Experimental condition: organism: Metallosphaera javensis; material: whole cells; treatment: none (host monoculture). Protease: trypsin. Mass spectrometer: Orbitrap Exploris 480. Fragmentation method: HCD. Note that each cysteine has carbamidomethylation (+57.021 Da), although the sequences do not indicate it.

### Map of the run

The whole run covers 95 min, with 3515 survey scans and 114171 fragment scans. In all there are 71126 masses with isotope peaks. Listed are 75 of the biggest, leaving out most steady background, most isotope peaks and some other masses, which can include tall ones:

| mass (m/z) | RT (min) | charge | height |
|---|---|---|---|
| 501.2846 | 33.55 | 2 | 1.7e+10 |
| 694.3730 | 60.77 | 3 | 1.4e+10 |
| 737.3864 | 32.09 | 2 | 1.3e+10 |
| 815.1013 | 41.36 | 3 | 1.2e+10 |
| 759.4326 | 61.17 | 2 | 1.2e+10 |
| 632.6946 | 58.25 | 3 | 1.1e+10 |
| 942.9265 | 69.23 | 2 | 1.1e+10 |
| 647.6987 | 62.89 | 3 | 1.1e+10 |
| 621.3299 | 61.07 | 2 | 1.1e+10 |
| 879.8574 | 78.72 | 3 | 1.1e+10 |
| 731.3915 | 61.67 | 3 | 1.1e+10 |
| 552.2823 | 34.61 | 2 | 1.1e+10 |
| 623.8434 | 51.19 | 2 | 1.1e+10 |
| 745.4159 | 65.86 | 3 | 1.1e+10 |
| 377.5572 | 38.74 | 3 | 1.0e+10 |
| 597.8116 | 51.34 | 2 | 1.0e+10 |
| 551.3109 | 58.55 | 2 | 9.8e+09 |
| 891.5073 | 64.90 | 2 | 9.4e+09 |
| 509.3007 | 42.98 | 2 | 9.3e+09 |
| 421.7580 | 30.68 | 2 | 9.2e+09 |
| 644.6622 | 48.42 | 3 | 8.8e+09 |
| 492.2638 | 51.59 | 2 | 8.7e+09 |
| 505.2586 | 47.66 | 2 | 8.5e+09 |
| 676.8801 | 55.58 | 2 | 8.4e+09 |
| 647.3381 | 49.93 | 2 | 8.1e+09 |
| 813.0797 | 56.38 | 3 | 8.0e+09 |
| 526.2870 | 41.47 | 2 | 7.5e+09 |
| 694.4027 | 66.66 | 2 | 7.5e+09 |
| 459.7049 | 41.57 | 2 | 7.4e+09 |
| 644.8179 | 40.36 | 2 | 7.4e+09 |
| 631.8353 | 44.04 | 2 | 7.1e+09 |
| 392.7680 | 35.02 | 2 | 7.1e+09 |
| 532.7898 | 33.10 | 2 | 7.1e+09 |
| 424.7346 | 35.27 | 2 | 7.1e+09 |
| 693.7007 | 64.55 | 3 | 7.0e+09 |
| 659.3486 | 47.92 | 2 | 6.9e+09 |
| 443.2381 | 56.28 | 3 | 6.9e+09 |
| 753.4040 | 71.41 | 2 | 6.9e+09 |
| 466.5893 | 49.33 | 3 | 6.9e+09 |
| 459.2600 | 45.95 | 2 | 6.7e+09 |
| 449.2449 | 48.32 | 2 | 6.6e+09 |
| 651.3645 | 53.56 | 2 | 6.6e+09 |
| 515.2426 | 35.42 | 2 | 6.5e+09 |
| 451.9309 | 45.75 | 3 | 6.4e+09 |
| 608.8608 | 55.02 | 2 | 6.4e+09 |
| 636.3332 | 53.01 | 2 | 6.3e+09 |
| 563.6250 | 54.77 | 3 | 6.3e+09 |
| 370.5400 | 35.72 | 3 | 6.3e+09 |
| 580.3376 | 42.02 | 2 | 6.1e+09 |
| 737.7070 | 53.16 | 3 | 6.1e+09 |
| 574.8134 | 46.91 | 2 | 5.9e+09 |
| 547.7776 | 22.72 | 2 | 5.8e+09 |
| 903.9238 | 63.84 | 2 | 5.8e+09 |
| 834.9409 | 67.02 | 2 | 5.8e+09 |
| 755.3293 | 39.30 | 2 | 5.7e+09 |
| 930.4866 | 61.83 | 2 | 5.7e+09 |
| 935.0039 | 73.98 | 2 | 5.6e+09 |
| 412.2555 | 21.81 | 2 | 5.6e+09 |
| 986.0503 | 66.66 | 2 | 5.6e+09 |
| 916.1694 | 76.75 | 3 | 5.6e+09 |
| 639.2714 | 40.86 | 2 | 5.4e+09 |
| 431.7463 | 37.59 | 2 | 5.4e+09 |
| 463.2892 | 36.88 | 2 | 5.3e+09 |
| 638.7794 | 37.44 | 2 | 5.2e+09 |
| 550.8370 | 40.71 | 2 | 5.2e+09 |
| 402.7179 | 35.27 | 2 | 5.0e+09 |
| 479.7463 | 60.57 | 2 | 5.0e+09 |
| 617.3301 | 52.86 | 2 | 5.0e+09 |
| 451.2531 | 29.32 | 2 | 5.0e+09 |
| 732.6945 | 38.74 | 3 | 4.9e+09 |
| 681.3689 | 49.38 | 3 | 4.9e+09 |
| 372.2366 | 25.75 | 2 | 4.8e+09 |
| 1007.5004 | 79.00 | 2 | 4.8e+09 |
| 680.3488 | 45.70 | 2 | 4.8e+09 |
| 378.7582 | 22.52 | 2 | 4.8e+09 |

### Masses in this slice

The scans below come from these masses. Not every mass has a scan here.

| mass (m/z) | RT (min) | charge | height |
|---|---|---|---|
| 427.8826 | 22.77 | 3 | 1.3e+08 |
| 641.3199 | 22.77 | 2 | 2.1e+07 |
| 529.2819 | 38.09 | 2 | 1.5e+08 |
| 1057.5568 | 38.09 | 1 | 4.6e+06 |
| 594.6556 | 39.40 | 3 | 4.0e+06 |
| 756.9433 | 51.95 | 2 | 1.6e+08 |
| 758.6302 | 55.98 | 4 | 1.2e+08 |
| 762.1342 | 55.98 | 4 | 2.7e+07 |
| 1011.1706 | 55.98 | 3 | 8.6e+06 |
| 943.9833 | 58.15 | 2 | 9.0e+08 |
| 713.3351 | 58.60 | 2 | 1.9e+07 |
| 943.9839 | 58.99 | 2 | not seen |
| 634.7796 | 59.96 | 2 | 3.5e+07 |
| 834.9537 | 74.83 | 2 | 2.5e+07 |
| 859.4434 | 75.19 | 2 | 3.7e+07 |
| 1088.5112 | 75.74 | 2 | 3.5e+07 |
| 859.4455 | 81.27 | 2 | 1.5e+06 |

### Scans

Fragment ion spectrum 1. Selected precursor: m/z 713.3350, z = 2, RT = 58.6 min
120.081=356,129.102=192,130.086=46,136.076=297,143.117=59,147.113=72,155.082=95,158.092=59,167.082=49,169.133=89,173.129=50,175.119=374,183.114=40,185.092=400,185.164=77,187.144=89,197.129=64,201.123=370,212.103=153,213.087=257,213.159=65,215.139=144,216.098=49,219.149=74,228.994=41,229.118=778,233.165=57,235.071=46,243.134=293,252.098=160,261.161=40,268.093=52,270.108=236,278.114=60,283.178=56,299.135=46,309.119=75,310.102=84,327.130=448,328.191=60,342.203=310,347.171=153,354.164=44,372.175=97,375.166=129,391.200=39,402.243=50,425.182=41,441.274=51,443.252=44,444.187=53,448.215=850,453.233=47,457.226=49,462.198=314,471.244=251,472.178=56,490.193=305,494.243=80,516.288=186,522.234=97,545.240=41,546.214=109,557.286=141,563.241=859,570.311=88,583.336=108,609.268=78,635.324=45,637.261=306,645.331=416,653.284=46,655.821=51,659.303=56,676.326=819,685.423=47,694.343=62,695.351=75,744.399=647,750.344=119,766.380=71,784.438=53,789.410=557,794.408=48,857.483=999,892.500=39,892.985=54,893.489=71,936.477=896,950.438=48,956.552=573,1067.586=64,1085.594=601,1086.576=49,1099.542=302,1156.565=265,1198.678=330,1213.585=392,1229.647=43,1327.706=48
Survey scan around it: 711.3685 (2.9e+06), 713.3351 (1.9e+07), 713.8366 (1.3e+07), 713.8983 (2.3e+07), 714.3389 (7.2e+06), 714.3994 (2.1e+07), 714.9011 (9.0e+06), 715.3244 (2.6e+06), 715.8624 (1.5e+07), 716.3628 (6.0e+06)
Candidate sequences:
1) DPGGYFIIN(deam)GSER (prob. 0.99)
Identified fragments:
* 120.081 = imm F
* 136.076 = imm Y
* 155.082 = internal PG
* 158.092 = y1-NH3
* 175.119 = y1
* 185.092 = a2
* 201.123 = internal IN(deam)-CO
* 212.103 = internal PGG
* 213.087 = b2
* 229.118 = internal IN(deam)
* 233.165 = internal FI-CO
* 252.098 = b3-H2O
* 261.161 = internal FI
* 270.108 = b3
* 278.114 = internal GGY
* 299.135 = a4
* 309.119 = b4-H2O
* 327.130 = b4
* 342.203 = internal IIN(deam)
* 375.166 = internal PGGY
* 425.182 = internal GGYF
* 448.215 = y4
* 462.198 = a5
* 472.178 = b5-H2O
* 490.193 = b5
* 522.234 = internal PGGYF
* 546.214 = y5-NH3
* 563.241 = y5
* 609.268 = a6
* 637.261 = b6
* 655.821 = y12^2+
* 659.303 = y6-NH3
* 676.326 = y6
* 750.344 = b7
* 789.410 = y7
* 936.477 = y8
* 1099.542 = y9
* 1156.565 = y10
* 1213.585 = y11

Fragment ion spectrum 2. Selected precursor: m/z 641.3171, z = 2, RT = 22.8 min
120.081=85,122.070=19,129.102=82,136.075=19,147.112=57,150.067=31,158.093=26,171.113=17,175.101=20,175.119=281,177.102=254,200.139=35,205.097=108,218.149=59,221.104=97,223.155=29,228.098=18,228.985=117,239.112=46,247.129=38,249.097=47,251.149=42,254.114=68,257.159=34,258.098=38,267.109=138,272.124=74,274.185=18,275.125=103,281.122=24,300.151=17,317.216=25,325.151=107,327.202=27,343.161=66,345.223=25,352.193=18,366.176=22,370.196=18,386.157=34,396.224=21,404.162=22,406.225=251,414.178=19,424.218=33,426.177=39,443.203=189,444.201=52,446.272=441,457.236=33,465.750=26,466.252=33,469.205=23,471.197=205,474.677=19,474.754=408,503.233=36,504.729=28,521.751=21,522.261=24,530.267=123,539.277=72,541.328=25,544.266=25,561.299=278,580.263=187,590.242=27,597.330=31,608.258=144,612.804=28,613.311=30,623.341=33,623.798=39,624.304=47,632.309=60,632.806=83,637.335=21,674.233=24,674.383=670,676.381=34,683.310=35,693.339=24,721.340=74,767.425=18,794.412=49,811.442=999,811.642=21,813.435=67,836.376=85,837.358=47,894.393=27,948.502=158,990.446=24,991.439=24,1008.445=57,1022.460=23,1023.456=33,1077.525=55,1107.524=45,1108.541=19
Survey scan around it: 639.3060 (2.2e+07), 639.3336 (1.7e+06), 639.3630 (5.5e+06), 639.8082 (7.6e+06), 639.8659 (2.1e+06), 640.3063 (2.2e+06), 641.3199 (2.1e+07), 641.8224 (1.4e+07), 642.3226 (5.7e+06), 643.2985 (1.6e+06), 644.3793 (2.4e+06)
Candidate sequences:
1) GFEHHLDTAVR (prob. 0.90)
Identified fragments:
* 120.081 = imm F
* 158.093 = y1-NH3
* 171.113 = internal AV
* 175.119 = y1
* 177.102 = a2
* 205.097 = b2
* 223.155 = internal HL-CO
* 239.112 = internal EH-CO
* 247.129 = internal HH-CO
* 249.097 = internal EH-H2O
* 251.149 = internal HL
* 257.159 = y2-NH3
* 267.109 = internal EH
* 274.185 = y2
* 275.125 = internal HH
* 345.223 = y3
* 366.176 = internal HLD
* 406.225 = y7^2+
* 414.178 = internal FEH
* 443.203 = a4
* 446.272 = y4
* 465.750 = y8-H2O^2+
* 469.205 = b8^2+
* 471.197 = b4
* 474.754 = y8^2+
* 503.233 = internal HHLD
* 504.729 = b9^2+
* 530.267 = y9-H2O^2+
* 539.277 = y9^2+
* 544.266 = y5-NH3
* 561.299 = y5
* 580.263 = a5
* 590.242 = b5-H2O
* 608.258 = b5
* 612.804 = y10^2+
* 613.311 = y10^2+ isotope
* 632.309 = precursor-H2O^2+
* 632.806 = precursor-NH3^2+
* 674.383 = y6
* 721.340 = b6
* 794.412 = y7-NH3
* 811.442 = y7
* 836.376 = b7
* 948.502 = y8
* 990.446 = b9-H2O
* 1008.445 = b9
* 1107.524 = b10

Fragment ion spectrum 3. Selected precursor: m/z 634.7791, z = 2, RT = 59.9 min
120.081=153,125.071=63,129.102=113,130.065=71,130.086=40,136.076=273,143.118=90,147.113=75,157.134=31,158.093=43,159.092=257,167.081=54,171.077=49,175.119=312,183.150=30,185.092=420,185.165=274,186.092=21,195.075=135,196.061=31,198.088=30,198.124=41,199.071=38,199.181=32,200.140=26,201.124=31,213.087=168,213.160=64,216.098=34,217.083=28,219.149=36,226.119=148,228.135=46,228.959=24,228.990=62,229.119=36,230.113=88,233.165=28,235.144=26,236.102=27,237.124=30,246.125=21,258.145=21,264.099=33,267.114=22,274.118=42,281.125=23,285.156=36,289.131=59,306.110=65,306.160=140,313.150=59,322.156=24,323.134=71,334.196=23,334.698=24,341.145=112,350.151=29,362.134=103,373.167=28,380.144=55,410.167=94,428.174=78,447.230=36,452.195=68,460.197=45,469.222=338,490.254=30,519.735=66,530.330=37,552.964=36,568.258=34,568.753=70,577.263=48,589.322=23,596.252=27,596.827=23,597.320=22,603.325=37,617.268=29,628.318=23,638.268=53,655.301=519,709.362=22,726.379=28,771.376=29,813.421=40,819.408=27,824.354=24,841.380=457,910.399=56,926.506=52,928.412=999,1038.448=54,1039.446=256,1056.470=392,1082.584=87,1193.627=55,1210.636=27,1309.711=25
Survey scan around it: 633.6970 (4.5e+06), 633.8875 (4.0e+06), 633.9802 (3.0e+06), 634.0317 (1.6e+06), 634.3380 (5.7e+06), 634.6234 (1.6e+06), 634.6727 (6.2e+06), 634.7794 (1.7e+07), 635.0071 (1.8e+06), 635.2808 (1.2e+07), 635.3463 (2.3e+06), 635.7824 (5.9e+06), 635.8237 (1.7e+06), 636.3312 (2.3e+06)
Candidate sequences:
1) DPQSWWYMR (prob. 0.99)
Identified fragments:
* 136.076 = imm Y
* 158.093 = y1-NH3
* 159.092 = imm W
* 175.119 = y1
* 185.092 = a2
* 195.075 = b2-H2O
* 198.088 = internal QS-H2O
* 198.124 = internal PQ-CO
* 213.087 = b2
* 216.098 = internal QS
* 226.119 = internal PQ
* 246.125 = internal SW-CO
* 274.118 = internal SW
* 289.131 = y2-NH3
* 306.160 = y2
* 313.150 = a3
* 322.156 = internal WY-CO
* 323.134 = b3-H2O
* 341.145 = b3
* 350.151 = internal WY
* 373.167 = internal WW
* 410.167 = b4-H2O
* 428.174 = b4
* 452.195 = y3-NH3
* 460.197 = internal SWW
* 469.222 = y3
* 519.735 = y7-H2O^2+
* 568.258 = y8-H2O^2+
* 568.753 = y8-NH3^2+
* 577.263 = y8^2+
* 638.268 = y4-NH3
* 655.301 = y4
* 824.354 = y5-NH3
* 841.380 = y5
* 910.399 = y6-H2O
* 928.412 = y6
* 1039.446 = y7-NH3
* 1056.470 = y7

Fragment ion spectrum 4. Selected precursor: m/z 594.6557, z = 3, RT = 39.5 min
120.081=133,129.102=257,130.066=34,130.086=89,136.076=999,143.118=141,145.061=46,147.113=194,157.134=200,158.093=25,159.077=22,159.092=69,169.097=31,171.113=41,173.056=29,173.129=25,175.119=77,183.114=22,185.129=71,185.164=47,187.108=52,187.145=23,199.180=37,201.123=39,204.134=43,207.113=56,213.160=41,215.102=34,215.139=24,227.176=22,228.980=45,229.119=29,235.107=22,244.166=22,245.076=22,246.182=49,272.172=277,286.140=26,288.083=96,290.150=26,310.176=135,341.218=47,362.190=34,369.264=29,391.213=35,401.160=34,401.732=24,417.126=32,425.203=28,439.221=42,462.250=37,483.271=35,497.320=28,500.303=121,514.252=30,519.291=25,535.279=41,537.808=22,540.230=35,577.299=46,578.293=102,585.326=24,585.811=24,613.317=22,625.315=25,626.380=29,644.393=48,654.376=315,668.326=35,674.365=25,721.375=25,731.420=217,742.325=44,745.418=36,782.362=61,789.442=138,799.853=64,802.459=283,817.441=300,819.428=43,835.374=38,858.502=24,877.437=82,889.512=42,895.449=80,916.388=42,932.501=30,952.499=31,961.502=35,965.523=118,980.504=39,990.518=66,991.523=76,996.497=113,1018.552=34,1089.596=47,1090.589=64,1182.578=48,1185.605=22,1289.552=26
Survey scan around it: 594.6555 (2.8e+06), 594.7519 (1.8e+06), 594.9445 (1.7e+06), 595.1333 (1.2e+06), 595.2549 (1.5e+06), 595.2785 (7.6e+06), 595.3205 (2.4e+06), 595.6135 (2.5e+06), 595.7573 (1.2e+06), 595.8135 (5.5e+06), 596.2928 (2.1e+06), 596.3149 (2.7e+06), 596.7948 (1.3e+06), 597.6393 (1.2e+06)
Candidate sequences:
1) RIVMPGYYASFRPPK (prob. 0.99)
Identified fragments:
* 120.081 = imm F
* 129.102 = y1-H2O
* 130.086 = y1-NH3
* 136.076 = imm Y
* 147.113 = y1
* 159.077 = internal AS
* 171.113 = y3^2+
* 185.164 = internal IV-CO
* 207.113 = internal YA-CO
* 213.160 = internal IV
* 235.107 = internal YA
* 244.166 = y2
* 341.218 = y3
* 369.264 = b3
* 391.213 = internal SFR
* 401.732 = y7^2+
* 462.250 = internal ASFR
* 497.320 = y4
* 500.303 = b4
* 626.380 = a6
* 644.393 = y5
* 654.376 = b6
* 721.375 = b12^2+
* 731.420 = y6
* 789.442 = a7
* 802.459 = y7
* 817.441 = b7
* 965.523 = y8
* 980.504 = b8
* 1185.605 = y10

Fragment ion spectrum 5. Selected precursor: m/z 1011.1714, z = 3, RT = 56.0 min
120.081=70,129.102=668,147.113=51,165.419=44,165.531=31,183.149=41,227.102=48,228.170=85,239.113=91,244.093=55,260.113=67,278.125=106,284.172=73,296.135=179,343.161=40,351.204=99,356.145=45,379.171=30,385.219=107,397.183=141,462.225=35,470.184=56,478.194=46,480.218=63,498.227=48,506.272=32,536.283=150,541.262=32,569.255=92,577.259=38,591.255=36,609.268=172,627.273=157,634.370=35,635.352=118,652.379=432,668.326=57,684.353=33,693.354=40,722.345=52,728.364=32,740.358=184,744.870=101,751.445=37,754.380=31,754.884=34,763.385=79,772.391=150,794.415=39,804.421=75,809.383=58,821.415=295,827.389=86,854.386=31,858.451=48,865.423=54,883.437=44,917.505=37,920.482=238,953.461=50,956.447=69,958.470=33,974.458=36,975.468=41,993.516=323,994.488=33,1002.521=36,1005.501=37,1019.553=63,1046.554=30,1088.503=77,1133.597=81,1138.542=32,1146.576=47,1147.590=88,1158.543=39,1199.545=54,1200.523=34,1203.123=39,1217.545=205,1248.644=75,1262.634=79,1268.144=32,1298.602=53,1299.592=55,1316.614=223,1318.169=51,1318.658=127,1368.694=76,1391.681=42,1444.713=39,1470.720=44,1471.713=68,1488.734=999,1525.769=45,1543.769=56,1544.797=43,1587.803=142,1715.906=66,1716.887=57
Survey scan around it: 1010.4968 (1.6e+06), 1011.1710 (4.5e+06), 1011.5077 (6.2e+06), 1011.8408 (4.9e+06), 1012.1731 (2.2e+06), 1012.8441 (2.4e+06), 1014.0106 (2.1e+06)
Candidate sequences:
1) ASHTTEISFNEVKVPEENVVGEVGQGFK (prob. 0.99)
Identified fragments:
* 120.081 = imm F
* 129.102 = y1-H2O
* 147.113 = y1
* 227.102 = internal PE
* 228.170 = internal VK
* 239.113 = internal HT
* 244.093 = internal NE
* 278.125 = b3-H2O
* 296.135 = b3
* 343.161 = internal NEV
* 351.204 = y3
* 356.145 = internal PEE
* 379.171 = b4-H2O
* 397.183 = b4
* 478.194 = internal SFNE
* 480.218 = b5-H2O
* 498.227 = b5
* 536.283 = y5
* 569.255 = internal PEENV
* 627.273 = b6
* 635.352 = y6
* 668.326 = internal PEENVV
* 722.345 = b7-H2O
* 740.358 = b7
* 744.870 = y14^2+
* 763.385 = b14-H2O^2+
* 772.391 = b14^2+
* 809.383 = b8-H2O
* 821.415 = y8
* 827.389 = b8
* 858.451 = y16^2+
* 920.482 = y9
* 956.447 = b9-H2O
* 974.458 = b9
* 975.468 = b9 isotope
* 1002.521 = y10-NH3
* 1005.501 = precursor-NH3^3+
* 1019.553 = y10
* 1088.503 = b10
* 1133.597 = y11
* 1146.576 = y21^2+
* 1199.545 = b11-H2O
* 1200.523 = b11-NH3
* 1203.123 = y22^2+
* 1217.545 = b11
* 1262.634 = y12
* 1298.602 = b12-H2O
* 1299.592 = b12-NH3
* 1316.614 = b12
* 1318.169 = y24^2+
* 1368.694 = y25^2+
* 1391.681 = y13
* 1444.713 = b13
* 1470.720 = y14-H2O
* 1471.713 = y14-NH3
* 1488.734 = y14
* 1525.769 = b14-H2O
* 1543.769 = b14
* 1587.803 = y15
* 1715.906 = y16

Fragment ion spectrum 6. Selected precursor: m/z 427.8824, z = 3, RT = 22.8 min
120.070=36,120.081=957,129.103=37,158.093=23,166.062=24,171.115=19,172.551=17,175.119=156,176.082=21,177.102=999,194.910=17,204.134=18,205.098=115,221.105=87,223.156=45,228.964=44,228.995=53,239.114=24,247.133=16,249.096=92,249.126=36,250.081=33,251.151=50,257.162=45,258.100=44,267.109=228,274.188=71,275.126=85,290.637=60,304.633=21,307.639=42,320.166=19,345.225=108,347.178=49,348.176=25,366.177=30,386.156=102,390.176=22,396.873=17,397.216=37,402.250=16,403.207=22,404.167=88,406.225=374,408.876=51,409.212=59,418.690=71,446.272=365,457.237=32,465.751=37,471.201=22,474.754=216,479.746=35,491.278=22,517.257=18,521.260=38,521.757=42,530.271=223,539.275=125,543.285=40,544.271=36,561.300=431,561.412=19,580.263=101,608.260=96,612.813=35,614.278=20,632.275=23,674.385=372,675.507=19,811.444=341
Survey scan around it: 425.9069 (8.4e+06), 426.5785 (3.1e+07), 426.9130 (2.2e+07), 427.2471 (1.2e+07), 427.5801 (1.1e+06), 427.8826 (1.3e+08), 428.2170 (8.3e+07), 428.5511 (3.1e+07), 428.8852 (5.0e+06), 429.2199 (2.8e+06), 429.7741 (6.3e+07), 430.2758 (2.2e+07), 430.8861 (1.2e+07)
The same neutral mass as scan 2, at another charge and at about the same time. The peaks in common include that scan's y4, y5, y6, y7, y7^2+, y8^2+, y9^2+ and y10^2+.
Candidate sequences:
1) GFEHHLDTAVR (prob. 0.99)
Identified fragments:
* 120.081 = imm F
* 158.093 = y1-NH3
* 175.119 = y1
* 177.102 = a2
* 205.098 = b2
* 223.156 = internal HL-CO
* 239.114 = internal EH-CO
* 247.133 = internal HH-CO
* 249.096 = internal EH-H2O
* 251.151 = internal HL
* 257.162 = y2-NH3
* 267.109 = internal EH
* 274.188 = y2
* 275.126 = internal HH
* 304.633 = b5^2+
* 345.225 = y3
* 366.177 = internal HLD
* 386.156 = internal EHH-H2O
* 397.216 = y7-H2O^2+
* 404.167 = internal EHH
* 406.225 = y7^2+
* 408.876 = y10^3+
* 409.212 = y10^3+ isotope
* 418.690 = b7^2+
* 446.272 = y4
* 465.751 = y8-H2O^2+
* 471.201 = b4
* 474.754 = y8^2+
* 517.257 = internal EHHL
* 530.271 = y9-H2O^2+
* 539.275 = y9^2+
* 543.285 = y5-H2O
* 544.271 = y5-NH3
* 561.300 = y5
* 580.263 = a5
* 608.260 = b5
* 612.813 = y10^2+
* 674.385 = y6
* 811.444 = y7

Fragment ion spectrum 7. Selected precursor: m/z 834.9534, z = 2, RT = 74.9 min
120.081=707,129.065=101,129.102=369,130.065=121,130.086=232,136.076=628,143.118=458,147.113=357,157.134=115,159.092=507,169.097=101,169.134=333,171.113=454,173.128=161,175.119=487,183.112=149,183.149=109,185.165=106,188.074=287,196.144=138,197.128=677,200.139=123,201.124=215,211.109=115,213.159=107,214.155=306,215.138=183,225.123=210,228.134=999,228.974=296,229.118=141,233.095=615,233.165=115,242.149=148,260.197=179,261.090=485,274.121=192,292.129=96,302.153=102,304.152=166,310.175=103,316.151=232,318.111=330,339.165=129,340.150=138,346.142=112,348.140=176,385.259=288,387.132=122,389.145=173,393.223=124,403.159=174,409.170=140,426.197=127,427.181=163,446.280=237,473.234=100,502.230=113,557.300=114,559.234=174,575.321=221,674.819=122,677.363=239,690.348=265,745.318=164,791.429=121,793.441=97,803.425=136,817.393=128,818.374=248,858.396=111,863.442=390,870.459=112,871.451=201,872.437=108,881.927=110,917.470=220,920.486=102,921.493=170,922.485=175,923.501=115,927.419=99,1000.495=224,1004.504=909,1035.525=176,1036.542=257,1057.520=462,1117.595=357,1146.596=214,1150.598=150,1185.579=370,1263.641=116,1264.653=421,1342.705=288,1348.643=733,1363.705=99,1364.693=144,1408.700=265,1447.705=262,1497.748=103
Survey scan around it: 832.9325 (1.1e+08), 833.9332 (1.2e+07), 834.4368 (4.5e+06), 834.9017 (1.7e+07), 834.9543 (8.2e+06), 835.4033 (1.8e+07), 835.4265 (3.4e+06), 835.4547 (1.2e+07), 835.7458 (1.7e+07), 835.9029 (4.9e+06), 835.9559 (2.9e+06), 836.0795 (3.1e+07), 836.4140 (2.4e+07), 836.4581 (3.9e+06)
Candidate sequences: unknown

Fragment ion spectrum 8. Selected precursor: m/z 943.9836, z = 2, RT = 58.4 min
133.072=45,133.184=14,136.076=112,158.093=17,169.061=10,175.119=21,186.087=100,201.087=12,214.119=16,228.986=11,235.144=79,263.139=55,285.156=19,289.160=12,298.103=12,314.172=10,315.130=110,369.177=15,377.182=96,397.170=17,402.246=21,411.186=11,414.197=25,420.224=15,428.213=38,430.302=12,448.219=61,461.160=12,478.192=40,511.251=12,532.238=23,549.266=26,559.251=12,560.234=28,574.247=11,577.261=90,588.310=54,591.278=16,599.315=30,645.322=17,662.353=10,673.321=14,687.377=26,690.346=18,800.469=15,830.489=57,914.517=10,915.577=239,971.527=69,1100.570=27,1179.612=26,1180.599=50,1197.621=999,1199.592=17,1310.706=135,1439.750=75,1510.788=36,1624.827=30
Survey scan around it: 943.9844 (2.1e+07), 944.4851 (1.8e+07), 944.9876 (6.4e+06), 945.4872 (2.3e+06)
Candidate sequences: no peptide assigned

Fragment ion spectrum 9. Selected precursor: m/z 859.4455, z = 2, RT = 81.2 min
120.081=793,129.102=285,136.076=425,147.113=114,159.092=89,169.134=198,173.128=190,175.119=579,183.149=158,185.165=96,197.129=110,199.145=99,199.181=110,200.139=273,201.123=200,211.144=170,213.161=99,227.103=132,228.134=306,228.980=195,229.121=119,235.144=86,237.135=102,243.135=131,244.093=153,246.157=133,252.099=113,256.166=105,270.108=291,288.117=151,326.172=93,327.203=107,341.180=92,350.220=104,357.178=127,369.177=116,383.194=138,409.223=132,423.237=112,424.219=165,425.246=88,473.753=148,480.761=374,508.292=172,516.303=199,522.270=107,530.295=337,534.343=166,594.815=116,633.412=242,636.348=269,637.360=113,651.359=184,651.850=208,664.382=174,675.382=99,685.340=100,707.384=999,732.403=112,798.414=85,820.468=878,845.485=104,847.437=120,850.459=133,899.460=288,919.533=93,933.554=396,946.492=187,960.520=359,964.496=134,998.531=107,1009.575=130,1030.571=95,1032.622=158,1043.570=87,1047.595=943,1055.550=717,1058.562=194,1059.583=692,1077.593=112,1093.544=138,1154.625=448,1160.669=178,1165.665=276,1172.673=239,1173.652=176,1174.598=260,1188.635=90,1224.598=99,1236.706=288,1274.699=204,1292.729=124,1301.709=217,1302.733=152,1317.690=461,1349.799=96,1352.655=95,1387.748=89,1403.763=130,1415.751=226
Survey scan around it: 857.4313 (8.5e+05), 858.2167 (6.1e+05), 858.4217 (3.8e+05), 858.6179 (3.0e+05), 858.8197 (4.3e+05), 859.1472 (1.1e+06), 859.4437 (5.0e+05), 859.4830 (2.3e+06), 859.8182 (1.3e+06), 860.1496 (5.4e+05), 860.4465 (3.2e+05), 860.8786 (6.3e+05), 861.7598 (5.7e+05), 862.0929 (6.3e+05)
Candidate sequences:
1) EASIYVGVTLAEYFR (prob. 0.99)
Identified fragments:
* 120.081 = imm F
* 136.076 = imm Y
* 175.119 = y1
* 256.166 = internal VGV
* 270.108 = b3-H2O
* 288.117 = b3
* 383.194 = b4-H2O
* 685.340 = y5
* 707.384 = y12-NH3^2+
* 798.414 = y6
* 899.460 = y7
* 998.531 = y8
* 1055.550 = y9
* 1154.625 = y10
* 1317.690 = y11

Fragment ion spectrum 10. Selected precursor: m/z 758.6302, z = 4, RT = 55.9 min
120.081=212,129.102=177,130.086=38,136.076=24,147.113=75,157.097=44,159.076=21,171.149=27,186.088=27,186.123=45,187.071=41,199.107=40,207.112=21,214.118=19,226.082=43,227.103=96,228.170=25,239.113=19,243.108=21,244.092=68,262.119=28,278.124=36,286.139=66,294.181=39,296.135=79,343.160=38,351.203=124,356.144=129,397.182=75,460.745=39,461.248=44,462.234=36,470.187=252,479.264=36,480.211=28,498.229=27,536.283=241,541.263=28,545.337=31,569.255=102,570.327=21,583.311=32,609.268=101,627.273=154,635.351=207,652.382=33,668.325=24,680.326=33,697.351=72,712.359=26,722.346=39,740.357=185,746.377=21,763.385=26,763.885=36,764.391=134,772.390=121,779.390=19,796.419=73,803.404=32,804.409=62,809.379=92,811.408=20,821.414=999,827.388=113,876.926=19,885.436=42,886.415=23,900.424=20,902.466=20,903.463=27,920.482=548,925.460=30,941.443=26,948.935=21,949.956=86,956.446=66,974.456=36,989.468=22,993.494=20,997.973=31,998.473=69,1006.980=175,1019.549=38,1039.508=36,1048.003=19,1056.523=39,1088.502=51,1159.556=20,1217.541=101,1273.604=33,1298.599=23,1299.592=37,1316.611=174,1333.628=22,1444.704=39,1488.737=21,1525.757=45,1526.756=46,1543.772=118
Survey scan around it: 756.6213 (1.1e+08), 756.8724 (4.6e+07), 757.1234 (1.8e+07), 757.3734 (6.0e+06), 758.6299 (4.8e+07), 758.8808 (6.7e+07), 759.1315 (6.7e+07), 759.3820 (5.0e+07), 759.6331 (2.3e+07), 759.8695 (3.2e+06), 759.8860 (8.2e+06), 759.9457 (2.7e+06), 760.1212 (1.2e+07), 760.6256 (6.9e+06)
The same neutral mass as scan 5, in a different charge state and at about the same time. Recurring here: that scan's y1, y3, y5, y6, y8, y9, y10 and y14.
Candidate sequences:
1) ASHTTEISFNEVKVPEENVVGEVGQGFK (prob. 0.99)
Identified fragments:
* 120.081 = imm F
* 129.102 = y1-H2O
* 130.086 = y1-NH3
* 147.113 = y1
* 157.097 = internal VG
* 159.076 = b2
* 186.088 = internal GQ
* 186.123 = internal NV-CO
* 187.071 = internal GE
* 199.107 = internal PE-CO
* 214.118 = internal NV
* 226.082 = internal NE-H2O
* 227.103 = internal PE
* 228.170 = internal VK
* 239.113 = internal HT
* 243.108 = internal GQG
* 244.092 = internal NE
* 262.119 = internal FN
* 278.124 = b3-H2O
* 286.139 = internal VGE
* 294.181 = y2
* 296.135 = b3
* 343.160 = internal NEV
* 351.203 = y3
* 356.144 = internal PEE
* 397.182 = b4
* 460.745 = y9^2+
* 461.248 = y4-H2O
* 462.234 = y4-NH3
* 470.187 = internal PEEN
* 479.264 = y4
* 498.229 = b5
* 536.283 = y5
* 569.255 = internal PEENV
* 609.268 = b11^2+
* 627.273 = b6
* 635.351 = y6
* 668.325 = internal PEENVV
* 712.359 = a7
* 722.346 = b7-H2O
* 740.357 = b7
* 746.377 = y7-H2O
* 763.385 = b14-H2O^2+
* 763.885 = b14-H2O^2+ isotope
* 764.391 = y7
* 772.390 = b14^2+
* 803.404 = y8-H2O
* 809.379 = b8-H2O
* 821.414 = y8
* 827.388 = b8
* 876.926 = b16-NH3^2+
* 885.436 = b16^2+
* 902.466 = y9-H2O
* 903.463 = y9-NH3
* 920.482 = y9
* 941.443 = b17-NH3^2+
* 949.956 = b17^2+
* 956.446 = b9-H2O
* 974.456 = b9
* 997.973 = b18-H2O^2+
* 998.473 = b18-NH3^2+
* 1006.980 = b18^2+
* 1019.549 = y10
* 1048.003 = b19-NH3^2+
* 1056.523 = b19^2+
* 1088.502 = b10
* 1217.541 = b11
* 1298.599 = b12-H2O
* 1299.592 = b12-NH3
* 1316.611 = b12
* 1444.704 = b13
* 1488.737 = y14
* 1525.757 = b14-H2O
* 1526.756 = b14-NH3
* 1543.772 = b14

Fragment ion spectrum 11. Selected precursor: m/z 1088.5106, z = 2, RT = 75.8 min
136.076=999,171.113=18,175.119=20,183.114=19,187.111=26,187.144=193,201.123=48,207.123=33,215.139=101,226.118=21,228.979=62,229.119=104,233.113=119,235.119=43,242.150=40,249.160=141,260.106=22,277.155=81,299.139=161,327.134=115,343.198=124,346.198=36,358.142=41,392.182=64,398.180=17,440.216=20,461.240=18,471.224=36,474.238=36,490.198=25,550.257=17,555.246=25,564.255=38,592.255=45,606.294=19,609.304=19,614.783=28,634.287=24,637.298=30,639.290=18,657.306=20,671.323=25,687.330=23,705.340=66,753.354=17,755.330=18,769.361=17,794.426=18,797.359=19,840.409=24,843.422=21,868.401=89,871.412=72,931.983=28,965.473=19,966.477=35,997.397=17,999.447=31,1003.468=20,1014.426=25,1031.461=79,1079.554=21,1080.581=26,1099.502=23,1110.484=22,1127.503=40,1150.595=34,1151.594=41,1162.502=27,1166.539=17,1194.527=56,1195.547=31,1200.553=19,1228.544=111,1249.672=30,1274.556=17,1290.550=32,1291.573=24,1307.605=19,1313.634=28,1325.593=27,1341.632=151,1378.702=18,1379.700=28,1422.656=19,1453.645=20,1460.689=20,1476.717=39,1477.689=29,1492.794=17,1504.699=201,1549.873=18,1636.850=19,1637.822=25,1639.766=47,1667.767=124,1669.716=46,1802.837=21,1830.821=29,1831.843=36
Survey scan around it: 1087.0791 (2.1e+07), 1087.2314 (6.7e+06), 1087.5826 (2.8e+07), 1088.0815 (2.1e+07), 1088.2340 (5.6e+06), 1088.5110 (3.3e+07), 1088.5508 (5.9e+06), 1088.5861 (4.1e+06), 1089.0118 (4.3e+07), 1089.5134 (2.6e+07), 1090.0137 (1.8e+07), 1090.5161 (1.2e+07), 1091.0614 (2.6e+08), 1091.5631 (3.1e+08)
Candidate sequences:
1) TLQMYPHPMEIYYYLDV (prob. 0.99)
Identified fragments:
* 136.076 = imm Y
* 187.144 = a2
* 201.123 = internal LD-CO
* 207.123 = internal PH-CO
* 215.139 = b2
* 229.119 = internal LD
* 233.113 = y2
* 235.119 = internal PH
* 242.150 = internal LQ
* 249.160 = internal IY-CO
* 260.106 = internal QM
* 277.155 = internal IY
* 299.139 = internal YY-CO
* 327.134 = internal YY
* 343.198 = b3
* 346.198 = y3
* 358.142 = internal PME
* 392.182 = internal YLD
* 398.180 = internal YPH
* 440.216 = internal IYY
* 471.224 = internal PMEI
* 474.238 = b4
* 490.198 = internal YYY
* 550.257 = b9^2+
* 555.246 = internal YYLD
* 592.255 = internal PHPME
* 609.304 = a5
* 614.783 = b10^2+
* 634.287 = internal PMEIY
* 637.298 = b5
* 671.323 = b11^2+
* 705.340 = internal PHPMEI
* 797.359 = internal PMEIYY
* 843.422 = a7
* 871.412 = b7
* 1099.502 = b9
* 1200.553 = a10
* 1228.544 = b10
* 1313.634 = a11
* 1341.632 = b11
* 1504.699 = b12
* 1639.766 = a13
* 1667.767 = b13
* 1802.837 = a14
* 1830.821 = b14

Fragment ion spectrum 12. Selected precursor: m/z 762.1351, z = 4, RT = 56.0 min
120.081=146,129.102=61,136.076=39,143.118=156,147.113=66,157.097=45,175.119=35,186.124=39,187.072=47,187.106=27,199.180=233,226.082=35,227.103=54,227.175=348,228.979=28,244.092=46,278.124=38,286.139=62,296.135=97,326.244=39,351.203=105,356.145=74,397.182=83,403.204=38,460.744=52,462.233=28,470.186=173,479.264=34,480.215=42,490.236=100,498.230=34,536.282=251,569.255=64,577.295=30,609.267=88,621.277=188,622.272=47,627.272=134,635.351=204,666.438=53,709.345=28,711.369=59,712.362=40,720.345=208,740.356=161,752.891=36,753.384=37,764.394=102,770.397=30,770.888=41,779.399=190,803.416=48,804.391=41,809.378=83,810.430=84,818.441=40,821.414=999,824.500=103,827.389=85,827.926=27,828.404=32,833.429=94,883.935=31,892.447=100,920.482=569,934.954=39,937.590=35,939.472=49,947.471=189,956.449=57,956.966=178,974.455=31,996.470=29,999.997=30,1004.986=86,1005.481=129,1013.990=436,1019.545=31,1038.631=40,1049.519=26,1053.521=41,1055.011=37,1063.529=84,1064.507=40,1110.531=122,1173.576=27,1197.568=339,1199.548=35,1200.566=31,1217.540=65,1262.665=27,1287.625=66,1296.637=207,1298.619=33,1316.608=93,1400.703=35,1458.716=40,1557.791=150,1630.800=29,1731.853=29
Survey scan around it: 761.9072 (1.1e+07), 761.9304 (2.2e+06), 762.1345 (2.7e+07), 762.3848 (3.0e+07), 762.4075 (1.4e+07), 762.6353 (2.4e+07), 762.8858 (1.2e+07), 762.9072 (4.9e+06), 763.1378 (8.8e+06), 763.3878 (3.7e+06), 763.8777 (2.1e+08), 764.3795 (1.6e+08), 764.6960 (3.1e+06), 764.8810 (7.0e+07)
Against scan 5, this peptide measures about 14.02 Da heavier. The peaks in common include that scan's b12, y1, y3, y5, y6, y8, y9 and y10. Shifted by that mass, divided by the ion's charge: scan 5's b13 to 1458.716, b14 to 1557.791, b14^2+ to 779.399.
Candidate sequences:
1) ASHTTEISFNEVK(me)VPEENVVGEVGQGFK (prob. 0.90)
Identified fragments:
* 120.081 = imm F
* 129.102 = y1-H2O
* 147.113 = y1
* 157.097 = internal VG
* 187.072 = internal GE
* 226.082 = internal NE-H2O
* 227.103 = internal PE
* 244.092 = internal NE
* 278.124 = b3-H2O
* 286.139 = internal VGE
* 296.135 = b3
* 351.203 = y3
* 356.145 = internal PEE
* 397.182 = b4
* 460.744 = y9^2+
* 462.233 = y4-NH3
* 470.186 = internal PEEN
* 479.264 = y4
* 480.215 = b5-H2O
* 498.230 = b5
* 536.282 = y5
* 569.255 = internal PEENV
* 627.272 = b6
* 635.351 = y6
* 709.345 = b19^3+
* 712.362 = a7
* 740.356 = b7
* 764.394 = y7
* 770.397 = b14-H2O^2+
* 770.888 = b14-NH3^2+
* 779.399 = b14^2+
* 804.391 = b22^3+
* 809.378 = b8-H2O
* 821.414 = y8
* 827.389 = b8
* 827.926 = b15^2+
* 883.935 = b16-NH3^2+
* 892.447 = b16^2+
* 920.482 = y9
* 956.449 = b9-H2O
* 956.966 = b17^2+
* 974.455 = b9
* 1004.986 = b18-H2O^2+
* 1005.481 = b18-NH3^2+
* 1013.990 = b18^2+
* 1019.545 = y10
* 1055.011 = b19-NH3^2+
* 1063.529 = b19^2+
* 1197.568 = b22-NH3^2+
* 1217.540 = b11
* 1316.608 = b12
* 1458.716 = b13
* 1557.791 = b14

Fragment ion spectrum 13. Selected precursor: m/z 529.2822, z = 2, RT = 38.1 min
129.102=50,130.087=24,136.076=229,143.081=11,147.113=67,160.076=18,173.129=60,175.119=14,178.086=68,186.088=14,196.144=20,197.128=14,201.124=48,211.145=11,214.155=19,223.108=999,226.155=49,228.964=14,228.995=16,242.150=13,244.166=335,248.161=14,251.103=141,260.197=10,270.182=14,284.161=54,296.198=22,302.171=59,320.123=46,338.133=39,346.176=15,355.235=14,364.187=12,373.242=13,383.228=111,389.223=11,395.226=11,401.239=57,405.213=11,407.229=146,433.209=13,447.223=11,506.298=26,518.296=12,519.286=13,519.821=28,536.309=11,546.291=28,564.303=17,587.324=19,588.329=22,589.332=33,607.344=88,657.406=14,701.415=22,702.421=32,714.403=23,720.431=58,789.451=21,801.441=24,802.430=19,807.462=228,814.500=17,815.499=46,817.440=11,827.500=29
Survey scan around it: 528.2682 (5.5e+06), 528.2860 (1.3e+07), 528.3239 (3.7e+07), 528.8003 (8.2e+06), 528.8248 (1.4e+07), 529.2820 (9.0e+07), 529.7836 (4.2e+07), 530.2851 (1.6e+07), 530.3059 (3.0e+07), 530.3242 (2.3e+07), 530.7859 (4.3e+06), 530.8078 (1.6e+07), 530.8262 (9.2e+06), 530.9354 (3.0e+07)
Candidate sequences:
1) SYSLTVYPK (prob. 0.99)
Identified fragments:
* 129.102 = y1-H2O
* 130.087 = y1-NH3
* 136.076 = imm Y
* 147.113 = y1
* 173.129 = internal SL-CO
* 201.124 = internal SL
* 223.108 = a2
* 226.155 = y2-H2O
* 244.166 = y2
* 251.103 = b2
* 284.161 = internal SLT-H2O
* 302.171 = internal SLT
* 320.123 = b3-H2O
* 338.133 = b3
* 346.176 = internal YSL-H2O
* 364.187 = internal YSL
* 395.226 = y7-H2O^2+
* 401.239 = internal SLTV
* 407.229 = y3
* 433.209 = b4-H2O
* 506.298 = y4
* 589.332 = y5-H2O
* 607.344 = y5
* 702.421 = y6-H2O
* 720.431 = y6
* 789.451 = y7-H2O
* 807.462 = y7

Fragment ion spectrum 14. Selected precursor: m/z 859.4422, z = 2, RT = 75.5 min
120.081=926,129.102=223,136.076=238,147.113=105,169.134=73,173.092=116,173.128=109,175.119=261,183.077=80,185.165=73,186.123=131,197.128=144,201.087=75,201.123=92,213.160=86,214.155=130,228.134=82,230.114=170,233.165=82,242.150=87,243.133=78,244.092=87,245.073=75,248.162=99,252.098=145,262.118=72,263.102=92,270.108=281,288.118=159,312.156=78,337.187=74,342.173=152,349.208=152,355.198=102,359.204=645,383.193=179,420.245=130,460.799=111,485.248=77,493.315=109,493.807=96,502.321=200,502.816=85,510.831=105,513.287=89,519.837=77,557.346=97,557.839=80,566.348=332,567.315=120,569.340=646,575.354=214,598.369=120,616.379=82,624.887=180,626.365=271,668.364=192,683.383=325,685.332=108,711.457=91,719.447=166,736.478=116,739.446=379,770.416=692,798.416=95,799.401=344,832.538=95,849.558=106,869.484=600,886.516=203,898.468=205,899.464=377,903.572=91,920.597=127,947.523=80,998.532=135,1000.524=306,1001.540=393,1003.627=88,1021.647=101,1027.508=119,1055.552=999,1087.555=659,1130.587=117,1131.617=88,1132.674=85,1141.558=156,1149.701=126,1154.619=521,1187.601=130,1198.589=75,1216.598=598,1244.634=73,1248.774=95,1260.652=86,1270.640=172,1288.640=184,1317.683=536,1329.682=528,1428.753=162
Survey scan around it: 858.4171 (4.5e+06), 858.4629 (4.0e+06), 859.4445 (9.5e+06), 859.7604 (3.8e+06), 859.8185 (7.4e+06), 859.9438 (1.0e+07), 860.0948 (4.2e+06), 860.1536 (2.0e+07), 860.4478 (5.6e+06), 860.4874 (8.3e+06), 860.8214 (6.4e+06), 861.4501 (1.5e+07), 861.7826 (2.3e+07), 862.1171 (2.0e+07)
The same precursor as scan 9, but 6 min earlier. Shared peaks include that scan's y1, y5, y6, y7, y8, y9, y10 and y11.
Candidate sequences:
1) EASIYVGVTLAEYFR (prob. 0.99)
Identified fragments:
* 120.081 = imm F
* 136.076 = imm Y
* 173.092 = a2
* 175.119 = y1
* 183.077 = b2-H2O
* 201.087 = b2
* 270.108 = b3-H2O
* 288.118 = b3
* 383.193 = b4-H2O
* 485.248 = y3
* 685.332 = y5
* 798.416 = y6
* 899.464 = y7
* 998.532 = y8
* 1055.552 = y9
* 1154.619 = y10
* 1317.683 = y11
Another precursor seems to contribute: QLGKPVILATQVLESMVSNPLPSR [z=3] - b2 242.150, y3 359.204, y5 569.340, y6 683.383, y7 770.416, b8 849.558, y8 869.484, b9 920.597, y9 1000.524, b10 1021.647, y10 1087.555, b11 1149.701, y11 1216.598, b12 1248.774, y12 1329.682, y13 1428.753

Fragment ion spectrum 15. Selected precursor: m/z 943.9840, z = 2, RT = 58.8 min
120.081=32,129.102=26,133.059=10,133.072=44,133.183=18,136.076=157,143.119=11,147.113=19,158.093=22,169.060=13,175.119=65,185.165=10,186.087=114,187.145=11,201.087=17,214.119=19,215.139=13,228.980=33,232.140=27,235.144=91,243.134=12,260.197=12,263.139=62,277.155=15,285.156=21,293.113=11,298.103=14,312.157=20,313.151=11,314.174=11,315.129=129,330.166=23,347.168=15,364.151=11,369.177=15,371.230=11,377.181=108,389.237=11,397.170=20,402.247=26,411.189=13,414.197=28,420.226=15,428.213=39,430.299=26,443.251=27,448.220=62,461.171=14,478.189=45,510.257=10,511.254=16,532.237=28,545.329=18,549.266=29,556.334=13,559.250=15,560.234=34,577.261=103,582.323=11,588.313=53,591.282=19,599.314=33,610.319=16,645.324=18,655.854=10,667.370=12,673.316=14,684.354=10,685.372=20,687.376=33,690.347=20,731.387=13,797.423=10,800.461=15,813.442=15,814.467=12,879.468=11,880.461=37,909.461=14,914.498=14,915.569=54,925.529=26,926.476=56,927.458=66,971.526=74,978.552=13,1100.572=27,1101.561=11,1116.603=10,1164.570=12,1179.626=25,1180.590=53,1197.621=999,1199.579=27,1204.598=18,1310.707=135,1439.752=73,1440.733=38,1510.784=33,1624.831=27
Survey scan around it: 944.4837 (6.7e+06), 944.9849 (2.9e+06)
Candidate sequences: no reliable match

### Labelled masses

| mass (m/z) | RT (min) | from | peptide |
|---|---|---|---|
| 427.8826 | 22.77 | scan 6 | GFEHHLDTAVR |
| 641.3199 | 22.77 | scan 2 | GFEHHLDTAVR |
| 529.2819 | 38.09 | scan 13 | SYSLTVYPK |
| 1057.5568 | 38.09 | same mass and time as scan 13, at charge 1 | SYSLTVYPK |
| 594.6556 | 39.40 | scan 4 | RIVMPGYYASFRPPK |
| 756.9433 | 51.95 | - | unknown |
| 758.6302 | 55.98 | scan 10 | ASHTTEISFNEVKVPEENVVGEVGQGFK |
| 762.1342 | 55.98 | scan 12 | ASHTTEISFNEVK(me)VPEENVVGEVGQGFK |
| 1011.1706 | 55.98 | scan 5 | ASHTTEISFNEVKVPEENVVGEVGQGFK |
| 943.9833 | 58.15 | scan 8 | unknown |
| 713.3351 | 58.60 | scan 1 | DPGGYFIIN(deam)GSER |
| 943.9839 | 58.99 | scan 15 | unknown |
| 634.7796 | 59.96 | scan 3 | DPQSWWYMR |
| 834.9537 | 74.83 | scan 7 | unknown |
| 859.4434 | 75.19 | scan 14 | EASIYVGVTLAEYFR |
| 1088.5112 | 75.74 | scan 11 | TLQMYPHPMEIYYYLDV |
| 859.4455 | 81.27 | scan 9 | EASIYVGVTLAEYFR |